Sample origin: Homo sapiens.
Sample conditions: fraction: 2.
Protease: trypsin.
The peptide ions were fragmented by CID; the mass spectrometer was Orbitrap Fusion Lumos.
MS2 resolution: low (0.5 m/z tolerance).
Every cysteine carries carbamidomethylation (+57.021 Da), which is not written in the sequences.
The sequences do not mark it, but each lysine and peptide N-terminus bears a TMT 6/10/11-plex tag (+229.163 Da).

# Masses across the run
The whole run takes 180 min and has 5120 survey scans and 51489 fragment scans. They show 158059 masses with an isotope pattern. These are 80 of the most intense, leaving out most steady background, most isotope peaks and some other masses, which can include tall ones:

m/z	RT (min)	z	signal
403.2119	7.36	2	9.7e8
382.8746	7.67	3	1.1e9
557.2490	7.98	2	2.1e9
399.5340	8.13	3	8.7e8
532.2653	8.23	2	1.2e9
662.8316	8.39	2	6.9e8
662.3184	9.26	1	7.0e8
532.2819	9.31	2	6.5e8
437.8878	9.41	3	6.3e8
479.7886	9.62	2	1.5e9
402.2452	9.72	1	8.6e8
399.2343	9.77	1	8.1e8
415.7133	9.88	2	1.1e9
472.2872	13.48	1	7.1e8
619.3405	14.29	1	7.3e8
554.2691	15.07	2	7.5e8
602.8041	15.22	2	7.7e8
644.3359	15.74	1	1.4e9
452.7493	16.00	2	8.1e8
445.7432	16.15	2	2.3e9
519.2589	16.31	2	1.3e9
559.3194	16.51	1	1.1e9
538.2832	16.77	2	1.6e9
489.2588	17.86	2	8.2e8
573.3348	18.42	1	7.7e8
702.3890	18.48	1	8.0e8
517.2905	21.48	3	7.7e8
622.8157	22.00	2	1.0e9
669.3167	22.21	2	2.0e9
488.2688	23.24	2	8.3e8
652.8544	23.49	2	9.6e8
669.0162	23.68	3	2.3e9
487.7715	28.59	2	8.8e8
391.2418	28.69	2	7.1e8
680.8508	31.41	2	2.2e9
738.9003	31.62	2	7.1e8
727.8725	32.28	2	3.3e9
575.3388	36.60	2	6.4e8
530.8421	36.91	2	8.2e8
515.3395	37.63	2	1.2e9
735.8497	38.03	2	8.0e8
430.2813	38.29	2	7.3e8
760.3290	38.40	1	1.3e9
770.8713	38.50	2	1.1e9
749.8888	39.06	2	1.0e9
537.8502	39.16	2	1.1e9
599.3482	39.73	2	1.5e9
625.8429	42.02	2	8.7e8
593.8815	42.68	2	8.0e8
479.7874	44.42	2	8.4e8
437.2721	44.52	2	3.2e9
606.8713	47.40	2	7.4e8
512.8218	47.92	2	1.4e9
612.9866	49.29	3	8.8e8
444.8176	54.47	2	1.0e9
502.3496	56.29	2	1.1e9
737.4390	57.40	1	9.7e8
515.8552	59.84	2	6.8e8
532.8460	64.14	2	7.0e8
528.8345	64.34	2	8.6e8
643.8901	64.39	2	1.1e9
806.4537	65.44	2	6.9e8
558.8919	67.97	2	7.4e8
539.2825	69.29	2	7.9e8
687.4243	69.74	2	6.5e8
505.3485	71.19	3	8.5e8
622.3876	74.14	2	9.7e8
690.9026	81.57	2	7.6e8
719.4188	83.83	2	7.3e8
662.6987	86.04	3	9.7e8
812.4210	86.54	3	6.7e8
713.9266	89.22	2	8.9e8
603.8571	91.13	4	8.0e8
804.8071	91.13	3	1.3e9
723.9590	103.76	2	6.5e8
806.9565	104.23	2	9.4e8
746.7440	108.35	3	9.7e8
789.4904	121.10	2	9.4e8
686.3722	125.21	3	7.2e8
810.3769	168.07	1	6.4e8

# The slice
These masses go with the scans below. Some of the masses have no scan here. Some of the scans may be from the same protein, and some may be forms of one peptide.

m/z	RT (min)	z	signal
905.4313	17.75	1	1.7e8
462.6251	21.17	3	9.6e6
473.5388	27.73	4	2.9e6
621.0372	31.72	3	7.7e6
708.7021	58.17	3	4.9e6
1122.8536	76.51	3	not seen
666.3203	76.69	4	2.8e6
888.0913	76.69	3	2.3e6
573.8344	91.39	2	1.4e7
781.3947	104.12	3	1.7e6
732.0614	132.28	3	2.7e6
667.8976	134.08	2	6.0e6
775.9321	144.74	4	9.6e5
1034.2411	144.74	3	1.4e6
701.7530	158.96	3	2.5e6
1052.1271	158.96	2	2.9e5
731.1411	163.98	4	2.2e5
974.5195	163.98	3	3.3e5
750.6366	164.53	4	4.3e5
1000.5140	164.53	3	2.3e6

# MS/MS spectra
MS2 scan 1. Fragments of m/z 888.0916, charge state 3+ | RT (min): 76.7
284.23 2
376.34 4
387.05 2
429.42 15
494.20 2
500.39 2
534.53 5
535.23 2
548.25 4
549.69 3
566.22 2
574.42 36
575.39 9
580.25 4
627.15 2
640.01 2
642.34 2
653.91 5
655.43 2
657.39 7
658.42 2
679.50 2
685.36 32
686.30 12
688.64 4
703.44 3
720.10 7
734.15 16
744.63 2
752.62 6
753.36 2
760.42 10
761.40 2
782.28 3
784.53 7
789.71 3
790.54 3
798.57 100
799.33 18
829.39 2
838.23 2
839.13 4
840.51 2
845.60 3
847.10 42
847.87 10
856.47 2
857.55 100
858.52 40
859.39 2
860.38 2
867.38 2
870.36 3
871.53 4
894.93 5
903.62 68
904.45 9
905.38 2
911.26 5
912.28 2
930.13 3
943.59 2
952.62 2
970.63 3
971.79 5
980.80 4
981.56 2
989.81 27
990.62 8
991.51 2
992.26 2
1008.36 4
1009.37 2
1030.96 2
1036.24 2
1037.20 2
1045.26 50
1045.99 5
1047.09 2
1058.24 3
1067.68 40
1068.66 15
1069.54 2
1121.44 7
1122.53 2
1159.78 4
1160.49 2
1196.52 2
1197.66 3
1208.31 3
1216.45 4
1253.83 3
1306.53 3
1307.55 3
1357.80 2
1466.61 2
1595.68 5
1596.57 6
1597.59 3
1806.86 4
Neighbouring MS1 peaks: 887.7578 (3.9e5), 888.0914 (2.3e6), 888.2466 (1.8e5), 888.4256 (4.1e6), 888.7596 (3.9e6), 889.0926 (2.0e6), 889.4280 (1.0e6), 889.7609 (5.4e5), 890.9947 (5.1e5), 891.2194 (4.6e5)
Peak labels: 376.34 -> y1 +K, 574.42 -> y3 +PT, 703.44 -> y4 +E, 760.42 -> y5 +G, 857.55 -> y6 +P, 429.42 -> y6²⁺, 970.63 -> y7 +L, 1067.68 -> y8 +P, 534.53 -> y8²⁺, 752.62 -> y11²⁺ +FCE, 989.81 -> y15²⁺, 1058.24 -> y16²⁺ +H, 548.25 -> b3 +GFN, 685.36 -> b4 +H, 580.25 -> b8²⁺, 1306.53 -> b9 +F, 653.91 -> b9²⁺, 1466.61 -> b10 +C, 734.15 -> b10²⁺, 1595.68 -> b11 +E, 798.57 -> b11²⁺, 847.10 -> b12²⁺ +P, 903.62 -> b13²⁺ +L, 1045.26 -> b16²⁺ +PGE, 952.62 -> y7-H2O, 657.39 -> a4, 575.39 -> y3 isotope, 686.30 -> b4 isotope, 761.40 -> y5 isotope, 858.52 -> y6 isotope, 1068.66 -> y8 isotope, 1596.57 -> b11 isotope
Possible peptides:
  GFNHPCGCFCEPLPGEPTK (99%)

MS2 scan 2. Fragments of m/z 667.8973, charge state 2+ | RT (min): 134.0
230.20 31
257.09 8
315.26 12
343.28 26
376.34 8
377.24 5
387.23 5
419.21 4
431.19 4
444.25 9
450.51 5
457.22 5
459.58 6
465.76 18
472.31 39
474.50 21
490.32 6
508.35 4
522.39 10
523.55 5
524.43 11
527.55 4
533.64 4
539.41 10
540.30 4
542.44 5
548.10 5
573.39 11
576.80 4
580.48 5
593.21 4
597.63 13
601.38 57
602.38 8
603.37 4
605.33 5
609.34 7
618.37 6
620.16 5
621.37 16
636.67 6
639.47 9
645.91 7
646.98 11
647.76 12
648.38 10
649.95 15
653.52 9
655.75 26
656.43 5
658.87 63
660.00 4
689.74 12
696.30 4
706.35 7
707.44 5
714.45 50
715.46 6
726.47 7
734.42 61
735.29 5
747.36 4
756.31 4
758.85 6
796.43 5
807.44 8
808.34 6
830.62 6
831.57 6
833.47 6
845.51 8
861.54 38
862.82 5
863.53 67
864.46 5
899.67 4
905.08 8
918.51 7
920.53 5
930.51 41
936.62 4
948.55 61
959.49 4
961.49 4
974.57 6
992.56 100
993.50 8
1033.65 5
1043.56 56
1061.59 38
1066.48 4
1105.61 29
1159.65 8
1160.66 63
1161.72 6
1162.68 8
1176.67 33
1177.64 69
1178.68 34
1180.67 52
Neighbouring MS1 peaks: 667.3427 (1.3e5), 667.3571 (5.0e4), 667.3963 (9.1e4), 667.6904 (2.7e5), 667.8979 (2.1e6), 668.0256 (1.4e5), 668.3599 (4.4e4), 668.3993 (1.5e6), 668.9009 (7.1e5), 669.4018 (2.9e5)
Peak labels: 387.23 -> y3 +IVR, 474.50 -> y4 +S, 621.37 -> y5 +F, 734.42 -> y6 +L, 863.53 -> y7 +E, 992.56 -> y8 +E, 343.28 -> b1 +I, 472.31 -> b2 +E, 601.38 -> b3 +E, 714.45 -> b4 +L, 861.54 -> b5 +F, 948.55 -> b6 +S, 1061.59 -> b7 +I, 1160.66 -> b8 +V, 845.51 -> y7-H2O, 974.57 -> y8-H2O, 930.51 -> b6-H2O, 315.26 -> a1, 444.25 -> a2, 573.39 -> a3, 833.47 -> a5, 920.53 -> a6, 1033.65 -> a7, 658.87 -> precursor-H2O²⁺, 602.38 -> b3 isotope, 715.46 -> b4 isotope, 735.29 -> y6 isotope, 864.46 -> y7 isotope, 993.50 -> y8 isotope, 1161.72 -> b8 isotope
Possible peptides:
  IEELFSIVR (99%)

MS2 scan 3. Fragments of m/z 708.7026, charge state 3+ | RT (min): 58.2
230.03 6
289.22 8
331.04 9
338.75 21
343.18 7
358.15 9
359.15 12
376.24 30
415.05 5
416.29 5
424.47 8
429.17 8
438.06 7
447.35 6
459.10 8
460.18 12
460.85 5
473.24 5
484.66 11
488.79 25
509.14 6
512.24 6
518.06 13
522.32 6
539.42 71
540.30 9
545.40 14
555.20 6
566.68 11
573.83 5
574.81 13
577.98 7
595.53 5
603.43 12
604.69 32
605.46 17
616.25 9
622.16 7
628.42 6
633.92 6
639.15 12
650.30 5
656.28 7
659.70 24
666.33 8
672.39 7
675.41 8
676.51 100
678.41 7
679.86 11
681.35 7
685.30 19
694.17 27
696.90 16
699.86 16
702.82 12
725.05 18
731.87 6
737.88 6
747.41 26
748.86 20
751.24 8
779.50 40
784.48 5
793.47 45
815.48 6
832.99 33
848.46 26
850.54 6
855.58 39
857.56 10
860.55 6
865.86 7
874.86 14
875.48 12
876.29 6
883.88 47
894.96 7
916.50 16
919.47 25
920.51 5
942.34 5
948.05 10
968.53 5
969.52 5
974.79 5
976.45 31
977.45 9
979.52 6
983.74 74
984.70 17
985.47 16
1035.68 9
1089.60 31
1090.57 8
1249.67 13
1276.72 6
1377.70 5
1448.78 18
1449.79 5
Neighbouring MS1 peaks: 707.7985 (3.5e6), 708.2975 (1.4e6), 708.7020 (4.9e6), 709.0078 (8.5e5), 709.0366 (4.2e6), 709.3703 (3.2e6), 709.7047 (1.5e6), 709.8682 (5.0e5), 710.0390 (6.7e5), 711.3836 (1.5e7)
Peak labels: 376.24 -> y1 +K, 539.42 -> y2 +Y, 676.51 -> y3 +H, 338.75 -> y3²⁺, 747.41 -> y4 +A, 875.48 -> y5 +Q, 1035.68 -> y6 +C, 574.81 -> y7²⁺ +L, 603.43 -> y8²⁺ +G, 1276.72 -> y9 +A, 639.15 -> y9²⁺, 748.86 -> y11²⁺ +GY, 832.99 -> y13²⁺ +PA, 883.88 -> y14²⁺ +T, 359.15 -> b1 +E, 628.42 -> b4 +TPA, 685.30 -> b5 +G, 848.46 -> b6 +Y, 919.47 -> b7 +A, 976.45 -> b8 +G, 488.79 -> b8²⁺, 1089.60 -> b9 +L, 545.40 -> b9²⁺, 1249.67 -> b10 +C, 1377.70 -> b11 +Q, 1448.78 -> b12 +A, 725.05 -> b12²⁺, 793.47 -> b13²⁺ +H, 522.32 -> y2-NH3, 857.56 -> y5-H2O, 460.18 -> b2 or b7²⁺, 702.82 -> precursor-H2O³⁺, 540.30 -> y2 isotope, 876.29 -> y5 isotope, 920.51 -> b7 isotope, 977.45 -> b8 isotope, 1090.57 -> b9 isotope, 1449.79 -> b12 isotope
Possible peptides:
  ETPAGYAGLCQAHYK (99%)

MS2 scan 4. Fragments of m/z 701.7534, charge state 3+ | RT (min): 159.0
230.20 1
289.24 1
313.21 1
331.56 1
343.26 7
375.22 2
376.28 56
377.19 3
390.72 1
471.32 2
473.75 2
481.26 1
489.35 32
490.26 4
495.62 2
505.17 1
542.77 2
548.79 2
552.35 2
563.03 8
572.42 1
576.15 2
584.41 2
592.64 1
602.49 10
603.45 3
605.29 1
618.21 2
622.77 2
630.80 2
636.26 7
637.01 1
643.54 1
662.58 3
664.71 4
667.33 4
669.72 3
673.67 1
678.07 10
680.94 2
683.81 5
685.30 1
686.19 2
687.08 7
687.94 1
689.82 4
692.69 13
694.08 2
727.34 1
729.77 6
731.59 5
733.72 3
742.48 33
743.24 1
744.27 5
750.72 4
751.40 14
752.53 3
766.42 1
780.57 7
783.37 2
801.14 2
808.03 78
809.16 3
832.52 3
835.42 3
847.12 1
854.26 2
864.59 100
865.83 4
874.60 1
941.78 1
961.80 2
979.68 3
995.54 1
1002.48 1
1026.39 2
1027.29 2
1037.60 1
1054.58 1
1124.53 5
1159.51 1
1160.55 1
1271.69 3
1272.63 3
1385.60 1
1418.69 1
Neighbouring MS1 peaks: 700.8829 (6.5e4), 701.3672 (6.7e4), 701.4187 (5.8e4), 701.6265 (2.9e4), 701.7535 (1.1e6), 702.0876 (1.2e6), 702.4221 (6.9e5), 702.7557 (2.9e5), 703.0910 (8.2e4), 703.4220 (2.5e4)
Peak labels: 376.28 -> y1 +K, 489.35 -> y2 +L, 602.49 -> y3 +L, 731.59 -> y4 +E, 979.68 -> y6 +FT, 662.58 -> y9²⁺ +SQE, 343.26 -> b1 +I, 667.33 -> b4 +PQV, 780.57 -> b5 +L, 1124.53 -> b8 +SQE, 563.03 -> b8²⁺, 1271.69 -> b9 +F, 687.08 -> b10²⁺ +T, 751.40 -> b11²⁺ +E, 808.03 -> b12²⁺ +L, 864.59 -> b13²⁺ +L, 678.07 -> b10-H2O²⁺, 742.48 -> b11-H2O²⁺, 377.19 -> y1 isotope, 603.45 -> y3 isotope
Possible peptides:
  IPQVLSQEFTELLK (99%)

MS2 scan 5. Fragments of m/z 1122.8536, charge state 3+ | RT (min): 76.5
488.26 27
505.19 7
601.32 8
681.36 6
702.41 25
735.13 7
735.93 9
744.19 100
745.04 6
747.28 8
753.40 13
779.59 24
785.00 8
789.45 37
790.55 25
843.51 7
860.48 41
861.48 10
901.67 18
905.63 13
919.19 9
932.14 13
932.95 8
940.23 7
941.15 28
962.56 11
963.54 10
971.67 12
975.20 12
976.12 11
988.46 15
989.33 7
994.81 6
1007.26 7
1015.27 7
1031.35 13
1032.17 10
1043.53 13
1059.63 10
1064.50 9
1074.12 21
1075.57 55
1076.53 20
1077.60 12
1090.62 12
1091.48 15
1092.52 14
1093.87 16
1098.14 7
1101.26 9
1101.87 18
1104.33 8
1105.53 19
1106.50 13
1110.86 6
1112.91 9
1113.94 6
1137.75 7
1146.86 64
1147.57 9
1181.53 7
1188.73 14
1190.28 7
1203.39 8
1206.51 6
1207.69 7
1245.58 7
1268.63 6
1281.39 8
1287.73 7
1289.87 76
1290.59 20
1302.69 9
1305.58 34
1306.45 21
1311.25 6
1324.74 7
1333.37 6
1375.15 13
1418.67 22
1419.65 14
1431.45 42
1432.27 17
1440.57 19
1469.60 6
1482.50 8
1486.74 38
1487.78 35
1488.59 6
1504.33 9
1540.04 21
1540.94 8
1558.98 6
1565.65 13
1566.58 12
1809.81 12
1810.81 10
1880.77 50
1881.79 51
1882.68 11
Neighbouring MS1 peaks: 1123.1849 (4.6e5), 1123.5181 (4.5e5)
Peak labels: 488.26 -> y4, 601.32 -> y5 +L, 702.41 -> y6 +T, 789.45 -> y7 +S, 860.48 -> y8 +A, 988.46 -> y9 +Q, 1075.57 -> y10 +S, 1188.73 -> y11 +L, 1302.69 -> y12 +N, 1486.74 -> y14 +PS, 744.19 -> y14²⁺, 779.59 -> y15²⁺ +A, 901.67 -> y17²⁺ +DE, 975.20 -> y18²⁺ +M[Oxidation], 1203.39 -> y22²⁺, 747.28 -> b5, 962.56 -> b7 +SQ, 1091.48 -> b8 +E, 1206.51 -> b9 +D, 1305.58 -> b10 +V, 1418.67 -> b11 +L, 1565.65 -> b12 +M[Oxidation], 1809.81 -> b14 +DE, 905.63 -> b14²⁺, 1880.77 -> b15 +A, 941.15 -> b15²⁺, 1146.86 -> b19²⁺, 1190.28 -> b20²⁺ +S, 1289.87 -> b22²⁺ +QA, 1333.37 -> b23²⁺ +S, 1504.33 -> b26²⁺ +TLQ, 1540.04 -> b27²⁺ +A, 843.51 -> y8-NH3, 932.14 -> b15-H2O²⁺, 1137.75 -> b19-H2O²⁺, 1431.45 -> b25-H2O²⁺, 861.48 -> y8 isotope, 989.33 -> y9 isotope, 1076.53 -> y10 isotope, 1306.45 -> b10 isotope, 1419.65 -> b11 isotope, 1487.78 -> y14 isotope, 1566.58 -> b12 isotope, 1810.81 -> b14 isotope, 1881.79 -> b15 isotope
Possible peptides:
  SGEDESQEDVLM[Oxidation]DEAPSNLSQASTLQANR (99%)

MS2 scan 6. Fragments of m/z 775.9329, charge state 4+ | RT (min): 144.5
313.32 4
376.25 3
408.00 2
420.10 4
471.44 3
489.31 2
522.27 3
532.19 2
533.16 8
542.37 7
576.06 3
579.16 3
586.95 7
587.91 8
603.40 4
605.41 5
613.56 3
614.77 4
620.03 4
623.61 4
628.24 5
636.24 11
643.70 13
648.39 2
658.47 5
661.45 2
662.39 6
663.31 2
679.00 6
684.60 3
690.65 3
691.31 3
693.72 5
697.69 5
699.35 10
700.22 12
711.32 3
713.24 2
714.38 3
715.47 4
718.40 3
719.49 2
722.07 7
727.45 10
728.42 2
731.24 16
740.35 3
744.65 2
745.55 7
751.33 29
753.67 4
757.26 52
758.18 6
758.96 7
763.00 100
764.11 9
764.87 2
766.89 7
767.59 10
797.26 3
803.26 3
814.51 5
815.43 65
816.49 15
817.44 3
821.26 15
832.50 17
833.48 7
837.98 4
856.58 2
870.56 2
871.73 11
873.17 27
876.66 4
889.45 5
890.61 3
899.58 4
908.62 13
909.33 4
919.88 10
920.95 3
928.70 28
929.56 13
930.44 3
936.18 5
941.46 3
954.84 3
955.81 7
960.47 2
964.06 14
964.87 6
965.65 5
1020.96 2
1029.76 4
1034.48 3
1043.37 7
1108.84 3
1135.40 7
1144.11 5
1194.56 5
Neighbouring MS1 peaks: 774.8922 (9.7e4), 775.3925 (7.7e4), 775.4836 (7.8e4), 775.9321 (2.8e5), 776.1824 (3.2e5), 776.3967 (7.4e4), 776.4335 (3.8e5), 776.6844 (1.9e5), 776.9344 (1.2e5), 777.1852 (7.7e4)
Peak labels: 605.41 -> y5, 718.40 -> y6 +L, 815.43 -> y7 +P, 643.70 -> y9²⁺ +LK, 821.26 -> y13²⁺, 871.73 -> y14²⁺ +T, 928.70 -> y15²⁺ +N, 964.06 -> y16²⁺ +A, 757.26 -> y19³⁺ +PNM, 658.47 -> b4, 745.55 -> b5 +S, 832.50 -> b6 +S, 587.91 -> b9²⁺ +PNM, 731.24 -> b12²⁺ +ANT, 873.17 -> b15²⁺ +VNA, 908.62 -> b16²⁺ +A, 727.45 -> b5-H2O, 728.42 -> b5-H2O isotope, 816.49 -> y7 isotope, 833.48 -> b6 isotope
Possible peptides:
  SLDLSSPNMANTVNAALKPLETLSR (99%)

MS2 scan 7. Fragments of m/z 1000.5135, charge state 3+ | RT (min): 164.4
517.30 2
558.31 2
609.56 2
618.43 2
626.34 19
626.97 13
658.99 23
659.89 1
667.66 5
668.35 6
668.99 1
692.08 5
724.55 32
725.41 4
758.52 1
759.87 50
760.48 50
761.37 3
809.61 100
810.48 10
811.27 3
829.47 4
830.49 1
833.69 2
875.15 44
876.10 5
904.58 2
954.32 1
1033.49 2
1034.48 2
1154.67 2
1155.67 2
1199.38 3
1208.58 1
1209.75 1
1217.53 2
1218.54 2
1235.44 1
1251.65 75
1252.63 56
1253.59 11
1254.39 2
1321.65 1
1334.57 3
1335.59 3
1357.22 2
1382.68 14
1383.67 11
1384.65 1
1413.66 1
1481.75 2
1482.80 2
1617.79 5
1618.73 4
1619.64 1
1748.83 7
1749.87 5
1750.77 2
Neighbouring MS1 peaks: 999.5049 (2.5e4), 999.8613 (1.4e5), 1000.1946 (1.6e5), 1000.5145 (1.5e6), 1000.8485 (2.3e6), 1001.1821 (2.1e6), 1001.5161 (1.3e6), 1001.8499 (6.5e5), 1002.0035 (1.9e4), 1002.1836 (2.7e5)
Peak labels: 558.31 -> y5, 829.47 -> y8 +AAE, 1154.67 -> y11 +PDI, 1251.65 -> y12 +P, 626.34 -> y12²⁺, 1382.68 -> y13 +M, 692.08 -> y13²⁺, 1481.75 -> y14 +V, 833.69 -> y16²⁺ +LA, 1033.49 -> b7, 1334.57 -> b10 +DSV, 724.55 -> b11²⁺ +L, 759.87 -> b12²⁺ +A, 1617.79 -> b13 +V, 809.61 -> b13²⁺, 1748.83 -> b14 +M, 875.15 -> b14²⁺, 1217.53 -> b9-H2O, 658.99 -> b10-H2O²⁺, 830.49 -> y8 isotope, 1155.67 -> y11 isotope, 1218.54 -> b9-H2O isotope, 1252.63 -> y12 isotope, 1335.59 -> b10 isotope, 1383.67 -> y13 isotope, 1482.80 -> y14 isotope, 1618.73 -> b13 isotope, 1749.87 -> b14 isotope
Possible peptides:
  SVLEDMEDSVLAVMPPDIAAEAQALR (90%)

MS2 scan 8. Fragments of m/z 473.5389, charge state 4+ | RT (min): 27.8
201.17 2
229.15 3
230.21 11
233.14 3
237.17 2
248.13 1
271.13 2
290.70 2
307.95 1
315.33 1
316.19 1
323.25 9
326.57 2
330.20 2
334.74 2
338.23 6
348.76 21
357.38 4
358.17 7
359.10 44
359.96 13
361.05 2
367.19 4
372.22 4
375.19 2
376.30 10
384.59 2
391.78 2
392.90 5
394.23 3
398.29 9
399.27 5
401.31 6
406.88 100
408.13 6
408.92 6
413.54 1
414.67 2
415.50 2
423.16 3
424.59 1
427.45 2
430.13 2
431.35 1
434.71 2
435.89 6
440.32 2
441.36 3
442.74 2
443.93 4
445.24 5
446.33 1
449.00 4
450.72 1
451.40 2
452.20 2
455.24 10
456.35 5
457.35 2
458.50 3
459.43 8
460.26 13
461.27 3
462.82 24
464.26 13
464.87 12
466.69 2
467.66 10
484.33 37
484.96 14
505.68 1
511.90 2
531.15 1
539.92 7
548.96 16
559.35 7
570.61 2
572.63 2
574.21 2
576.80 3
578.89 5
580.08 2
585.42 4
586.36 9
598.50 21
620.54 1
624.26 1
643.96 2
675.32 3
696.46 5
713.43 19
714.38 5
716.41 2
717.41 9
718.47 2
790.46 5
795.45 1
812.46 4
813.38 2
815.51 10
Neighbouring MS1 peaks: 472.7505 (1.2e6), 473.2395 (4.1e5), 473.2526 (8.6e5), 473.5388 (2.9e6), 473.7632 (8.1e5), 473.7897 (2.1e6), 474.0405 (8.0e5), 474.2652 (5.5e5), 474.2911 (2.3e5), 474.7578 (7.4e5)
Peak labels: 376.30 -> y1 +K, 484.33 -> y4²⁺ +PHK, 548.96 -> y5²⁺ +E, 598.50 -> y6²⁺ +V, 460.26 -> b2 +TE, 559.35 -> b3 +V, 696.46 -> b4 +H, 348.76 -> b4²⁺, 398.29 -> b5²⁺ +V, 462.82 -> b6²⁺ +E, 461.27 -> b2 isotope
Possible peptides:
  TEVHVEPHKK (99%)

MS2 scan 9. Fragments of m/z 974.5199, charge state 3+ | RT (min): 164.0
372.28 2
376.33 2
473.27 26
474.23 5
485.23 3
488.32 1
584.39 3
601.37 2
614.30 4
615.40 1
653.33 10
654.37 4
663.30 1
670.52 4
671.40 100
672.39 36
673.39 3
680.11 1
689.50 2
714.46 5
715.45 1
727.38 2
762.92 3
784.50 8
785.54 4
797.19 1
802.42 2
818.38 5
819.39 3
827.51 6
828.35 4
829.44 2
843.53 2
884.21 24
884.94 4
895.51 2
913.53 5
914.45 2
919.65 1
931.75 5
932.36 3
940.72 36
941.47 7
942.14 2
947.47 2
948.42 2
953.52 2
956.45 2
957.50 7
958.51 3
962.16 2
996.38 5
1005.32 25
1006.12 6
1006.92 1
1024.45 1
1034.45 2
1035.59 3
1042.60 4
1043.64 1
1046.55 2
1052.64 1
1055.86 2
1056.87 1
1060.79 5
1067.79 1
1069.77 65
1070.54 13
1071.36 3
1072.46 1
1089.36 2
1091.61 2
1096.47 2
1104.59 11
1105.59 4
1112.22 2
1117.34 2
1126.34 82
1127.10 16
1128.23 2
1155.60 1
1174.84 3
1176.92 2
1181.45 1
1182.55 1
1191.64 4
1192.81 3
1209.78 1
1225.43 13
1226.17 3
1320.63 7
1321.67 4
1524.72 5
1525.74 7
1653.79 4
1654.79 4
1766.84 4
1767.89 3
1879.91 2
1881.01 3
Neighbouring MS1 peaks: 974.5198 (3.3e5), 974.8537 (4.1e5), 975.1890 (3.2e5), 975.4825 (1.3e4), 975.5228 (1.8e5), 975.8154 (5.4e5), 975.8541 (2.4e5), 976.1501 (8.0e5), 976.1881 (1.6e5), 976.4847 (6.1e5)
Peak labels: 473.27 -> y2 +PK, 671.40 -> y4 +PT, 784.50 -> y5 +L, 913.53 -> y6 +E, 1042.60 -> y7 +E, 714.46 -> b4, 957.50 -> b6 +NE, 1191.64 -> b8 +FS, 1320.63 -> b9 +E, 689.50 -> b10²⁺ +G, 1524.72 -> b11 +F, 762.92 -> b11²⁺, 1653.79 -> b12 +E, 827.51 -> b12²⁺, 1766.84 -> b13 +L, 884.21 -> b13²⁺, 1879.91 -> b14 +L, 940.72 -> b14²⁺, 1005.32 -> b15²⁺ +E, 1069.77 -> b16²⁺ +E, 1126.34 -> b17²⁺ +L, 1225.43 -> b19²⁺ +PT, 653.33 -> y4-H2O, 895.51 -> y6-H2O, 818.38 -> b12-H2O²⁺, 1104.59 -> b7 or y17²⁺, 474.23 -> y2 isotope, 672.39 -> y4 isotope, 715.45 -> b4 isotope, 785.54 -> y5 isotope, 914.45 -> y6 isotope, 958.51 -> b6 isotope, 1043.64 -> y7 isotope, 1192.81 -> b8 isotope, 1321.67 -> b9 isotope, 1654.79 -> b12 isotope, 1767.89 -> b13 isotope
Possible peptides:
  EELLNEFSEGFELLEELPTPK (99%)

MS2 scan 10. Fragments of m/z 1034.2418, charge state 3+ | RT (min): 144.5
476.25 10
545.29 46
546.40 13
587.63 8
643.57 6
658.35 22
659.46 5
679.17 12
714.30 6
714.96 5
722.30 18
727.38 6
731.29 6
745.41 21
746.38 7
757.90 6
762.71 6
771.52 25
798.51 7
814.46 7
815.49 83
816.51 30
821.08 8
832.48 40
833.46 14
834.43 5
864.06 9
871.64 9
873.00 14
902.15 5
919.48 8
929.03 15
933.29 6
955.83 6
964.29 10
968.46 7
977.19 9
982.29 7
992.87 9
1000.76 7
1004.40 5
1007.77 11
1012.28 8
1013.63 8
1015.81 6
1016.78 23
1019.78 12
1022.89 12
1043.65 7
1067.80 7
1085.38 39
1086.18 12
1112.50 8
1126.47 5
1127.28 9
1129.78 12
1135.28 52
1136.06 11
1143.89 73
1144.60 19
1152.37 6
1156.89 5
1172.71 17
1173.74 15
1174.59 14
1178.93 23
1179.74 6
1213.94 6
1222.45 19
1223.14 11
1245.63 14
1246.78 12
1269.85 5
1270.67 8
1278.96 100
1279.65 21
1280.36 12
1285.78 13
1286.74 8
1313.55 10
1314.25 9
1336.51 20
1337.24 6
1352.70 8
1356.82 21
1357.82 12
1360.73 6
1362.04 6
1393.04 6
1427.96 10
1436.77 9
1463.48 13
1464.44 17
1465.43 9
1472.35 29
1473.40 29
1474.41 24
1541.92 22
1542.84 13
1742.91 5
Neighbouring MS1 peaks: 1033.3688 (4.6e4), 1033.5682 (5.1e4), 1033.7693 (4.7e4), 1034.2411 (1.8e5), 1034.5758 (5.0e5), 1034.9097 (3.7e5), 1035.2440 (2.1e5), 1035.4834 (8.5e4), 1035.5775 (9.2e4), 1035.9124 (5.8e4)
The same neutral mass as scan 6, in a different charge state and at about the same time. Shared peaks include that scan's b5, b6, b15²⁺, y7, y9²⁺, y13²⁺, y14²⁺ and y16²⁺.
Peak labels: 476.25 -> y4, 815.49 -> y7 +PLE, 1172.71 -> y8 +K, 1285.78 -> y9 +L, 643.57 -> y9²⁺, 1356.82 -> y10 +A, 679.17 -> y10²⁺, 1427.96 -> y11 +A, 1541.92 -> y12 +N, 821.08 -> y13²⁺ +V, 871.64 -> y14²⁺ +T, 964.29 -> y16²⁺ +AN, 1135.28 -> y19²⁺ +PNM, 1178.93 -> y20²⁺ +S, 1222.45 -> y21²⁺ +S, 1278.96 -> y22²⁺ +L, 1336.51 -> y23²⁺ +D, 1393.04 -> y24²⁺ +L, 545.29 -> b3 +SLD, 658.35 -> b4 +L, 745.41 -> b5 +S, 832.48 -> b6 +S, 1043.65 -> b8 +PN, 1245.63 -> b10 +MA, 873.00 -> b15²⁺, 1143.89 -> b18²⁺ +ALK, 1313.55 -> b21²⁺ +PLE, 798.51 -> y7-NH3, 919.48 -> y15-H2O²⁺, 727.38 -> b5-H2O, 814.46 -> b6-H2O, 864.06 -> b15-H2O²⁺, 771.52 -> y12²⁺ or b13-H2O²⁺, 929.03 -> y15²⁺ or y24³⁺, 546.40 -> b3 isotope, 659.46 -> b4 isotope, 746.38 -> b5 isotope, 816.51 -> y7 isotope, 833.46 -> b6 isotope, 1173.74 -> y8 isotope, 1246.78 -> b10 isotope, 1286.74 -> y9 isotope, 1357.82 -> y10 isotope, 1542.84 -> y12 isotope
Possible peptides:
  SLDLSSPNMANTVNAALKPLETLSR (99%)

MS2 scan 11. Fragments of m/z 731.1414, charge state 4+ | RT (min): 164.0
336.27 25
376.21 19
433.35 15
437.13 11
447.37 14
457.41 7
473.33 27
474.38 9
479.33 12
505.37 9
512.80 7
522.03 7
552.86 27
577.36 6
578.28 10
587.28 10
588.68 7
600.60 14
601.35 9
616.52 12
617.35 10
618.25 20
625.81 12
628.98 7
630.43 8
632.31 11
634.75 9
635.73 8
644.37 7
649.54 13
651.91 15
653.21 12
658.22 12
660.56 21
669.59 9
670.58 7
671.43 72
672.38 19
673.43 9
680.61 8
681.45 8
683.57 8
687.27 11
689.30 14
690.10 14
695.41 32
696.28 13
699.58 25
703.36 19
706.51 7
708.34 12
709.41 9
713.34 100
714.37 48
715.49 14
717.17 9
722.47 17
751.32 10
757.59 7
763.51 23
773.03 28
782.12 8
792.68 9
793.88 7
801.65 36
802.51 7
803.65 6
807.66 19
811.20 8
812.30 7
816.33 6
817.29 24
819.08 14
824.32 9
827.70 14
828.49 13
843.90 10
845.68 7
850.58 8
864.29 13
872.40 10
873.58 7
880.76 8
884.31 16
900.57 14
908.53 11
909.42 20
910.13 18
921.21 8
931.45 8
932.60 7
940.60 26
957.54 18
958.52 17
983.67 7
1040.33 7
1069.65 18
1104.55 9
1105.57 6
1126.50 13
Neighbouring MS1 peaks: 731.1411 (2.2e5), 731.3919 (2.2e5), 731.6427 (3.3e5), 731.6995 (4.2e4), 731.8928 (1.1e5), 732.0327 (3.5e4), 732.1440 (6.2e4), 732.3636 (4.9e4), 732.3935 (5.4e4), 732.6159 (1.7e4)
The same neutral mass as scan 9, in a different charge state and at about the same time. The peaks in common include that scan's b6, b10²⁺, b14²⁺, b16²⁺, y2 and y4.
Peak labels: 376.21 -> y1 +K, 473.33 -> y2 +P, 671.43 -> y4 +PT, 457.41 -> y6²⁺ +EL, 699.58 -> y10²⁺, 773.03 -> y11²⁺ +F, 801.65 -> y12²⁺ +G, 909.42 -> y14²⁺ +SE, 957.54 -> b6, 689.30 -> b10²⁺, 940.60 -> b14²⁺, 1069.65 -> b16²⁺ +EE, 1104.55 -> b7 or y17²⁺, 474.38 -> y2 isotope, 672.38 -> y4 isotope
Possible peptides:
  EELLNEFSEGFELLEELPTPK (99%)

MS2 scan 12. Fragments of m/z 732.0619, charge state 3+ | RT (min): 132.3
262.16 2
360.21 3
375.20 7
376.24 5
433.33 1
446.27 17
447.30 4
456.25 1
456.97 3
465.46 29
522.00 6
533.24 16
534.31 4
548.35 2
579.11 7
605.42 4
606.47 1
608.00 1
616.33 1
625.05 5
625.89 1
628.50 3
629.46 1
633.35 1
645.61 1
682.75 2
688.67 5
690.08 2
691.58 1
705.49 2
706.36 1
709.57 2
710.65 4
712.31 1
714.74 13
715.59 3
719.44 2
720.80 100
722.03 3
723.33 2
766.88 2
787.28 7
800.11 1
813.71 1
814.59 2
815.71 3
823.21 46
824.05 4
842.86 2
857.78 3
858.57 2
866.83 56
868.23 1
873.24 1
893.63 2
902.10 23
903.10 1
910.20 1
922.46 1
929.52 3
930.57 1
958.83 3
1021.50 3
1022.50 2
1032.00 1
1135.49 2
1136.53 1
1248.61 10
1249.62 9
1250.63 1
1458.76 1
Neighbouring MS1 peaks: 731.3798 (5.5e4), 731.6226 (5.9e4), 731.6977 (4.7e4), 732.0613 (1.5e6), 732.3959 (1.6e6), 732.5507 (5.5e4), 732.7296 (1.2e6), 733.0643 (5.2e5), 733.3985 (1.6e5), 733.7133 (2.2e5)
Peak labels: none made
Possible peptides: no confident match

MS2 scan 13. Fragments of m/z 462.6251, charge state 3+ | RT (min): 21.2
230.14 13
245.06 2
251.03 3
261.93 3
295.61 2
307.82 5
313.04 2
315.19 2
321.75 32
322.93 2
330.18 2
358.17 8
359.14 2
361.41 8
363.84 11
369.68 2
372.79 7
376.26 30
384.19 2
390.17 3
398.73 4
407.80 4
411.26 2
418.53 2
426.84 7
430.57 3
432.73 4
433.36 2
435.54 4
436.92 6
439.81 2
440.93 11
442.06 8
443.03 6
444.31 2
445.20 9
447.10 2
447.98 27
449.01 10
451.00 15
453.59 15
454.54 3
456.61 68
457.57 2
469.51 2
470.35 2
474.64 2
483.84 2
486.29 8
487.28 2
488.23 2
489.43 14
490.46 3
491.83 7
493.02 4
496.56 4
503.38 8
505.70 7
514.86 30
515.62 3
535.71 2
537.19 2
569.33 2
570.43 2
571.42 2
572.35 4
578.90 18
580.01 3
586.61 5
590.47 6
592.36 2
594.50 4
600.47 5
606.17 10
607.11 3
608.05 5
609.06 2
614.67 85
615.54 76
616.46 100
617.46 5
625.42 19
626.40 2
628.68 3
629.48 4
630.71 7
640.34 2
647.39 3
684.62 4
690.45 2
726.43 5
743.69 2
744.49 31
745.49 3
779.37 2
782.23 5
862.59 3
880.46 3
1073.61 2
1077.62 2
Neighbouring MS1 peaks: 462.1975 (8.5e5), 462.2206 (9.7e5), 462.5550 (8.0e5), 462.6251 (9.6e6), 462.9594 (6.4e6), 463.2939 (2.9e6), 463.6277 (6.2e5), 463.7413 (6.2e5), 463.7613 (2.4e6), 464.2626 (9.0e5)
Peak labels: 376.26 -> y1 +K, 489.43 -> y2 +I, 590.47 -> y3 +T, 647.39 -> y4 +G, 744.49 -> y5 +P, 372.79 -> y5²⁺, 451.00 -> y6²⁺ +R, 514.86 -> y7²⁺ +Q, 358.17 -> b1 +Q, 486.29 -> b2 +Q, 321.75 -> b3²⁺ +R, 398.73 -> b5²⁺ +PG, 572.35 -> y3-H2O, 363.84 -> y5-H2O²⁺, 625.42 -> b3-NH3, 456.61 -> precursor-H2O³⁺, 359.14 -> b1 isotope, 487.28 -> b2 isotope, 490.46 -> y2 isotope, 626.40 -> b3-NH3 isotope, 745.49 -> y5 isotope
Possible peptides:
  QQRPGTIK (99%)

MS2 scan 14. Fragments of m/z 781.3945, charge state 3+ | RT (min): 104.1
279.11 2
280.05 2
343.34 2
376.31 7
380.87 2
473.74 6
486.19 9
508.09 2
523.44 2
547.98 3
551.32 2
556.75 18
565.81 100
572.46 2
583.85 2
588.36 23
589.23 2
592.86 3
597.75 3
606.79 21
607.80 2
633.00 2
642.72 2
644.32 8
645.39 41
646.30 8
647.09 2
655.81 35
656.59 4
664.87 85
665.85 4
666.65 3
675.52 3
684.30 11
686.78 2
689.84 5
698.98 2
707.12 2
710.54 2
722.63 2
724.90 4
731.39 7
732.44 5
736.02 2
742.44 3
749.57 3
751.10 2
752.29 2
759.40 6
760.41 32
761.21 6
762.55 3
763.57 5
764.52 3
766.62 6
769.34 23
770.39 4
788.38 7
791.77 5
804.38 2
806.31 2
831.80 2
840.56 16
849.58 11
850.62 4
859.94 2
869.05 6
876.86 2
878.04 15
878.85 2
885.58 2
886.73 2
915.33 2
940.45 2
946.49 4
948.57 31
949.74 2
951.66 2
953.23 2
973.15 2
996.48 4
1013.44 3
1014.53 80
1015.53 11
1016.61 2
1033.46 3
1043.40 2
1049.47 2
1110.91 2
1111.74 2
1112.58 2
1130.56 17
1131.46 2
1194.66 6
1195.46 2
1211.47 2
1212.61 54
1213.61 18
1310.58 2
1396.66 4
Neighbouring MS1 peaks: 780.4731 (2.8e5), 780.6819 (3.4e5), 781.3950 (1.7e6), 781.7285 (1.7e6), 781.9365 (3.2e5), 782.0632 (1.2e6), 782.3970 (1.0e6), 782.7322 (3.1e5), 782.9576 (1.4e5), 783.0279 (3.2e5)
Peak labels: 376.31 -> y1 +K, 588.36 -> y3 +PD, 645.39 -> y4 +G, 760.41 -> y5 +D, 946.49 -> y6 +W, 473.74 -> y6²⁺, 1033.46 -> y7 +S, 1130.56 -> y8 +P, 565.81 -> y8²⁺, 664.87 -> y10²⁺ +PT, 644.32 -> b3 +LWD, 731.39 -> b4 +S, 788.38 -> b5 +G, 885.58 -> b6 +P, 1014.53 -> b7 +E, 1212.61 -> b9 +PT, 606.79 -> b9²⁺, 655.81 -> b10²⁺ +P, 1396.66 -> b11 +S, 849.58 -> b13²⁺ +WD, 878.04 -> b14²⁺ +G, 742.44 -> y5-H2O, 1112.58 -> y8-H2O, 996.48 -> b7-H2O, 840.56 -> b13-H2O²⁺, 556.75 -> b8²⁺ or y8-H2O²⁺, 769.34 -> y12-NH3²⁺ or y12-H2O²⁺, 589.23 -> y3 isotope, 646.30 -> y4 isotope, 761.21 -> y5 isotope, 1131.46 -> y8 isotope, 1213.61 -> b9 isotope
Possible peptides:
  LWDSGPEPTPSWDGPDK (99%)

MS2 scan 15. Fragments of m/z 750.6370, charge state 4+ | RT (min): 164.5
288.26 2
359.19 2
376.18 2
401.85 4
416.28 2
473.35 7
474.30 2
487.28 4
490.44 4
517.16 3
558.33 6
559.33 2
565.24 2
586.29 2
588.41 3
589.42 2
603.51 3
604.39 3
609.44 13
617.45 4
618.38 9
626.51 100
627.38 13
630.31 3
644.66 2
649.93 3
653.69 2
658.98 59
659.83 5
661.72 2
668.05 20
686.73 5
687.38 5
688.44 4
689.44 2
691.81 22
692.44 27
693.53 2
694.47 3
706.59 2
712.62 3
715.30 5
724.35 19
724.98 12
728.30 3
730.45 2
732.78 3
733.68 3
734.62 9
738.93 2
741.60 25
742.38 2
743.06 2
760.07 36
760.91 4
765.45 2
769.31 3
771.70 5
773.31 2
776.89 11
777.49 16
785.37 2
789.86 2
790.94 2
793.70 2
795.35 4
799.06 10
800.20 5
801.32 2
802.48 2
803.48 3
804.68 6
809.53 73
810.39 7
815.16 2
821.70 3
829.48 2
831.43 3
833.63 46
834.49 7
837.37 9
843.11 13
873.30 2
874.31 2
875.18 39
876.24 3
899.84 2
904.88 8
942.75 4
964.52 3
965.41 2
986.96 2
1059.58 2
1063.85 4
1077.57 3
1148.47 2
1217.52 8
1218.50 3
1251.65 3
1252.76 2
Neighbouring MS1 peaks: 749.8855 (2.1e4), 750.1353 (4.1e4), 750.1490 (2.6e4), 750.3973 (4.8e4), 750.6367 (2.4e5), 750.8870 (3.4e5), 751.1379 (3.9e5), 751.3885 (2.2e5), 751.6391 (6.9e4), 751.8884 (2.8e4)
The same neutral mass as scan 7, in a different charge state and at about the same time. Shared peaks include that scan's b13²⁺, b14²⁺, y5, y8, y12, y12²⁺, y13²⁺ and y16²⁺.
Peak labels: 487.28 -> y4, 558.33 -> y5 +A, 687.38 -> y6 +E, 829.48 -> y8 +AA, 1251.65 -> y12, 626.51 -> y12²⁺, 691.81 -> y13²⁺ +M, 741.60 -> y14²⁺ +V, 776.89 -> y15²⁺ +A, 833.63 -> y16²⁺ +L, 773.31 -> b5, 618.38 -> b9²⁺, 668.05 -> b10²⁺ +V, 724.35 -> b11²⁺ +L, 760.07 -> b12²⁺ +A, 809.53 -> b13²⁺ +V, 875.18 -> b14²⁺ +M, 1217.52 -> b9-H2O, 559.33 -> y5 isotope, 1218.50 -> b9-H2O isotope, 1252.76 -> y12 isotope
Possible peptides:
  SVLEDMEDSVLAVMPPDIAAEAQALR (99%)

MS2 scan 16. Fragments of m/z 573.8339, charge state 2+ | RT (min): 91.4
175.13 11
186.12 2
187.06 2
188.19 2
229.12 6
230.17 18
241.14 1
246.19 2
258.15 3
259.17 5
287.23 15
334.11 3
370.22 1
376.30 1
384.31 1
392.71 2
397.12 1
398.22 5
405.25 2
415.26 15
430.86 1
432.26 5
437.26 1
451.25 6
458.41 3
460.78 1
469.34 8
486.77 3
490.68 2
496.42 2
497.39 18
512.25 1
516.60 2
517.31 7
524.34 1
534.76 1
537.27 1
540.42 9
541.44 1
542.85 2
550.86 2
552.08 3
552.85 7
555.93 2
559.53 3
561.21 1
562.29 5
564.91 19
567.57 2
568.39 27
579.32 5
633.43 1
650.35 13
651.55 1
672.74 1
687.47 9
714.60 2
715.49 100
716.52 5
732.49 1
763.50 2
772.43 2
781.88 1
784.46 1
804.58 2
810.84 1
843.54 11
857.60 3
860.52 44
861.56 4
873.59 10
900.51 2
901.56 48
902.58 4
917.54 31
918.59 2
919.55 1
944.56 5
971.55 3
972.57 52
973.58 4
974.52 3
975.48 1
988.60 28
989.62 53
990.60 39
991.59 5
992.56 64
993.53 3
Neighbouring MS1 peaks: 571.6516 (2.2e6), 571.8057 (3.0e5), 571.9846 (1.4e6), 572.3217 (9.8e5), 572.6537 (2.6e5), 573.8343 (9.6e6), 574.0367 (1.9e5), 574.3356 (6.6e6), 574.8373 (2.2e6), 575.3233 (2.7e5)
Peak labels: 175.13 -> y1 +R, 246.19 -> y2 +A, 432.26 -> y3 +W, 579.32 -> y4 +F, 650.35 -> y5 +A, 763.50 -> y6 +I, 860.52 -> y7 +P, 287.23 -> b1 +G, 497.39 -> b3 +PI, 568.39 -> b4 +A, 715.49 -> b5 +F, 901.56 -> b6 +W, 972.57 -> b7 +A, 229.12 -> y2-NH3, 415.26 -> y3-NH3, 562.29 -> y4-NH3, 843.54 -> y7-NH3, 259.17 -> a1, 469.34 -> a3, 540.42 -> a4, 687.47 -> a5, 873.59 -> a6, 944.56 -> a7, 564.91 -> precursor-H2O²⁺, 716.52 -> b5 isotope, 861.56 -> y7 isotope, 902.58 -> b6 isotope, 973.58 -> b7 isotope
Possible peptides:
  GPIAFWAR (99%)

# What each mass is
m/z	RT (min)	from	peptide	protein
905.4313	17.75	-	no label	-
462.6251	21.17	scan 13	QQRPGTIK	UBASH3B
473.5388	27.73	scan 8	TEVHVEPHKK	UBASH3B
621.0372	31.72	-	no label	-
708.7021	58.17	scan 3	ETPAGYAGLCQAHYK	RNF31
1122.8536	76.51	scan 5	SGEDESQEDVLM[Oxidation]DEAPSNLSQASTLQANR	HUWE1
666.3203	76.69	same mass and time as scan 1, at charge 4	GFNHPCGCFCEPLPGEPTK	STARD5
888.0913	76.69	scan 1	GFNHPCGCFCEPLPGEPTK	STARD5
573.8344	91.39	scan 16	GPIAFWAR	MAGED2
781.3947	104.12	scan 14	LWDSGPEPTPSWDGPDK	RNF31
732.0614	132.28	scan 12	no label	-
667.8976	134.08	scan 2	IEELFSIVR	ANAPC2
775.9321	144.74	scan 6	SLDLSSPNMANTVNAALKPLETLSR	HUWE1
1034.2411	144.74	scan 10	SLDLSSPNMANTVNAALKPLETLSR	HUWE1
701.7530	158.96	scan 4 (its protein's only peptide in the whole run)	IPQVLSQEFTELLK	WEE1 (rests on one peptide)
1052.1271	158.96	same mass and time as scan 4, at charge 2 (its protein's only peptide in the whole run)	IPQVLSQEFTELLK	WEE1 (rests on one peptide)
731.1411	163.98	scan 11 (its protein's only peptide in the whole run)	EELLNEFSEGFELLEELPTPK	EEF1AKMT2 (rests on one peptide)
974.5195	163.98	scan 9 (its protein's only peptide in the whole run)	EELLNEFSEGFELLEELPTPK	EEF1AKMT2 (rests on one peptide)
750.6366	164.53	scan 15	SVLEDMEDSVLAVMPPDIAAEAQALR	HUWE1
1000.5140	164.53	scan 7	SVLEDMEDSVLAVMPPDIAAEAQALR	HUWE1

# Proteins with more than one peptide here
- Scans 3 and 14: 2 peptides of E3 ubiquitin-protein ligase RNF31 (RNF31, Q96EP0). These scans cover residues 624-640 and 989-1003 of its 1072 residues.
- Scans 5, 6, 7, 10 and 15: 3 peptides of E3 ubiquitin-protein ligase HUWE1 (HUWE1, Q7Z6Z7). These scans cover residues 2231-2255, 2372-2400 and 3072-3097 of its 4374 residues.
- Scans 8 and 13: 2 peptides of Ubiquitin-associated and SH3 domain-containing protein B (UBASH3B, Q8TF42). These scans cover residues 29-36 and 200-209 of its 649 residues.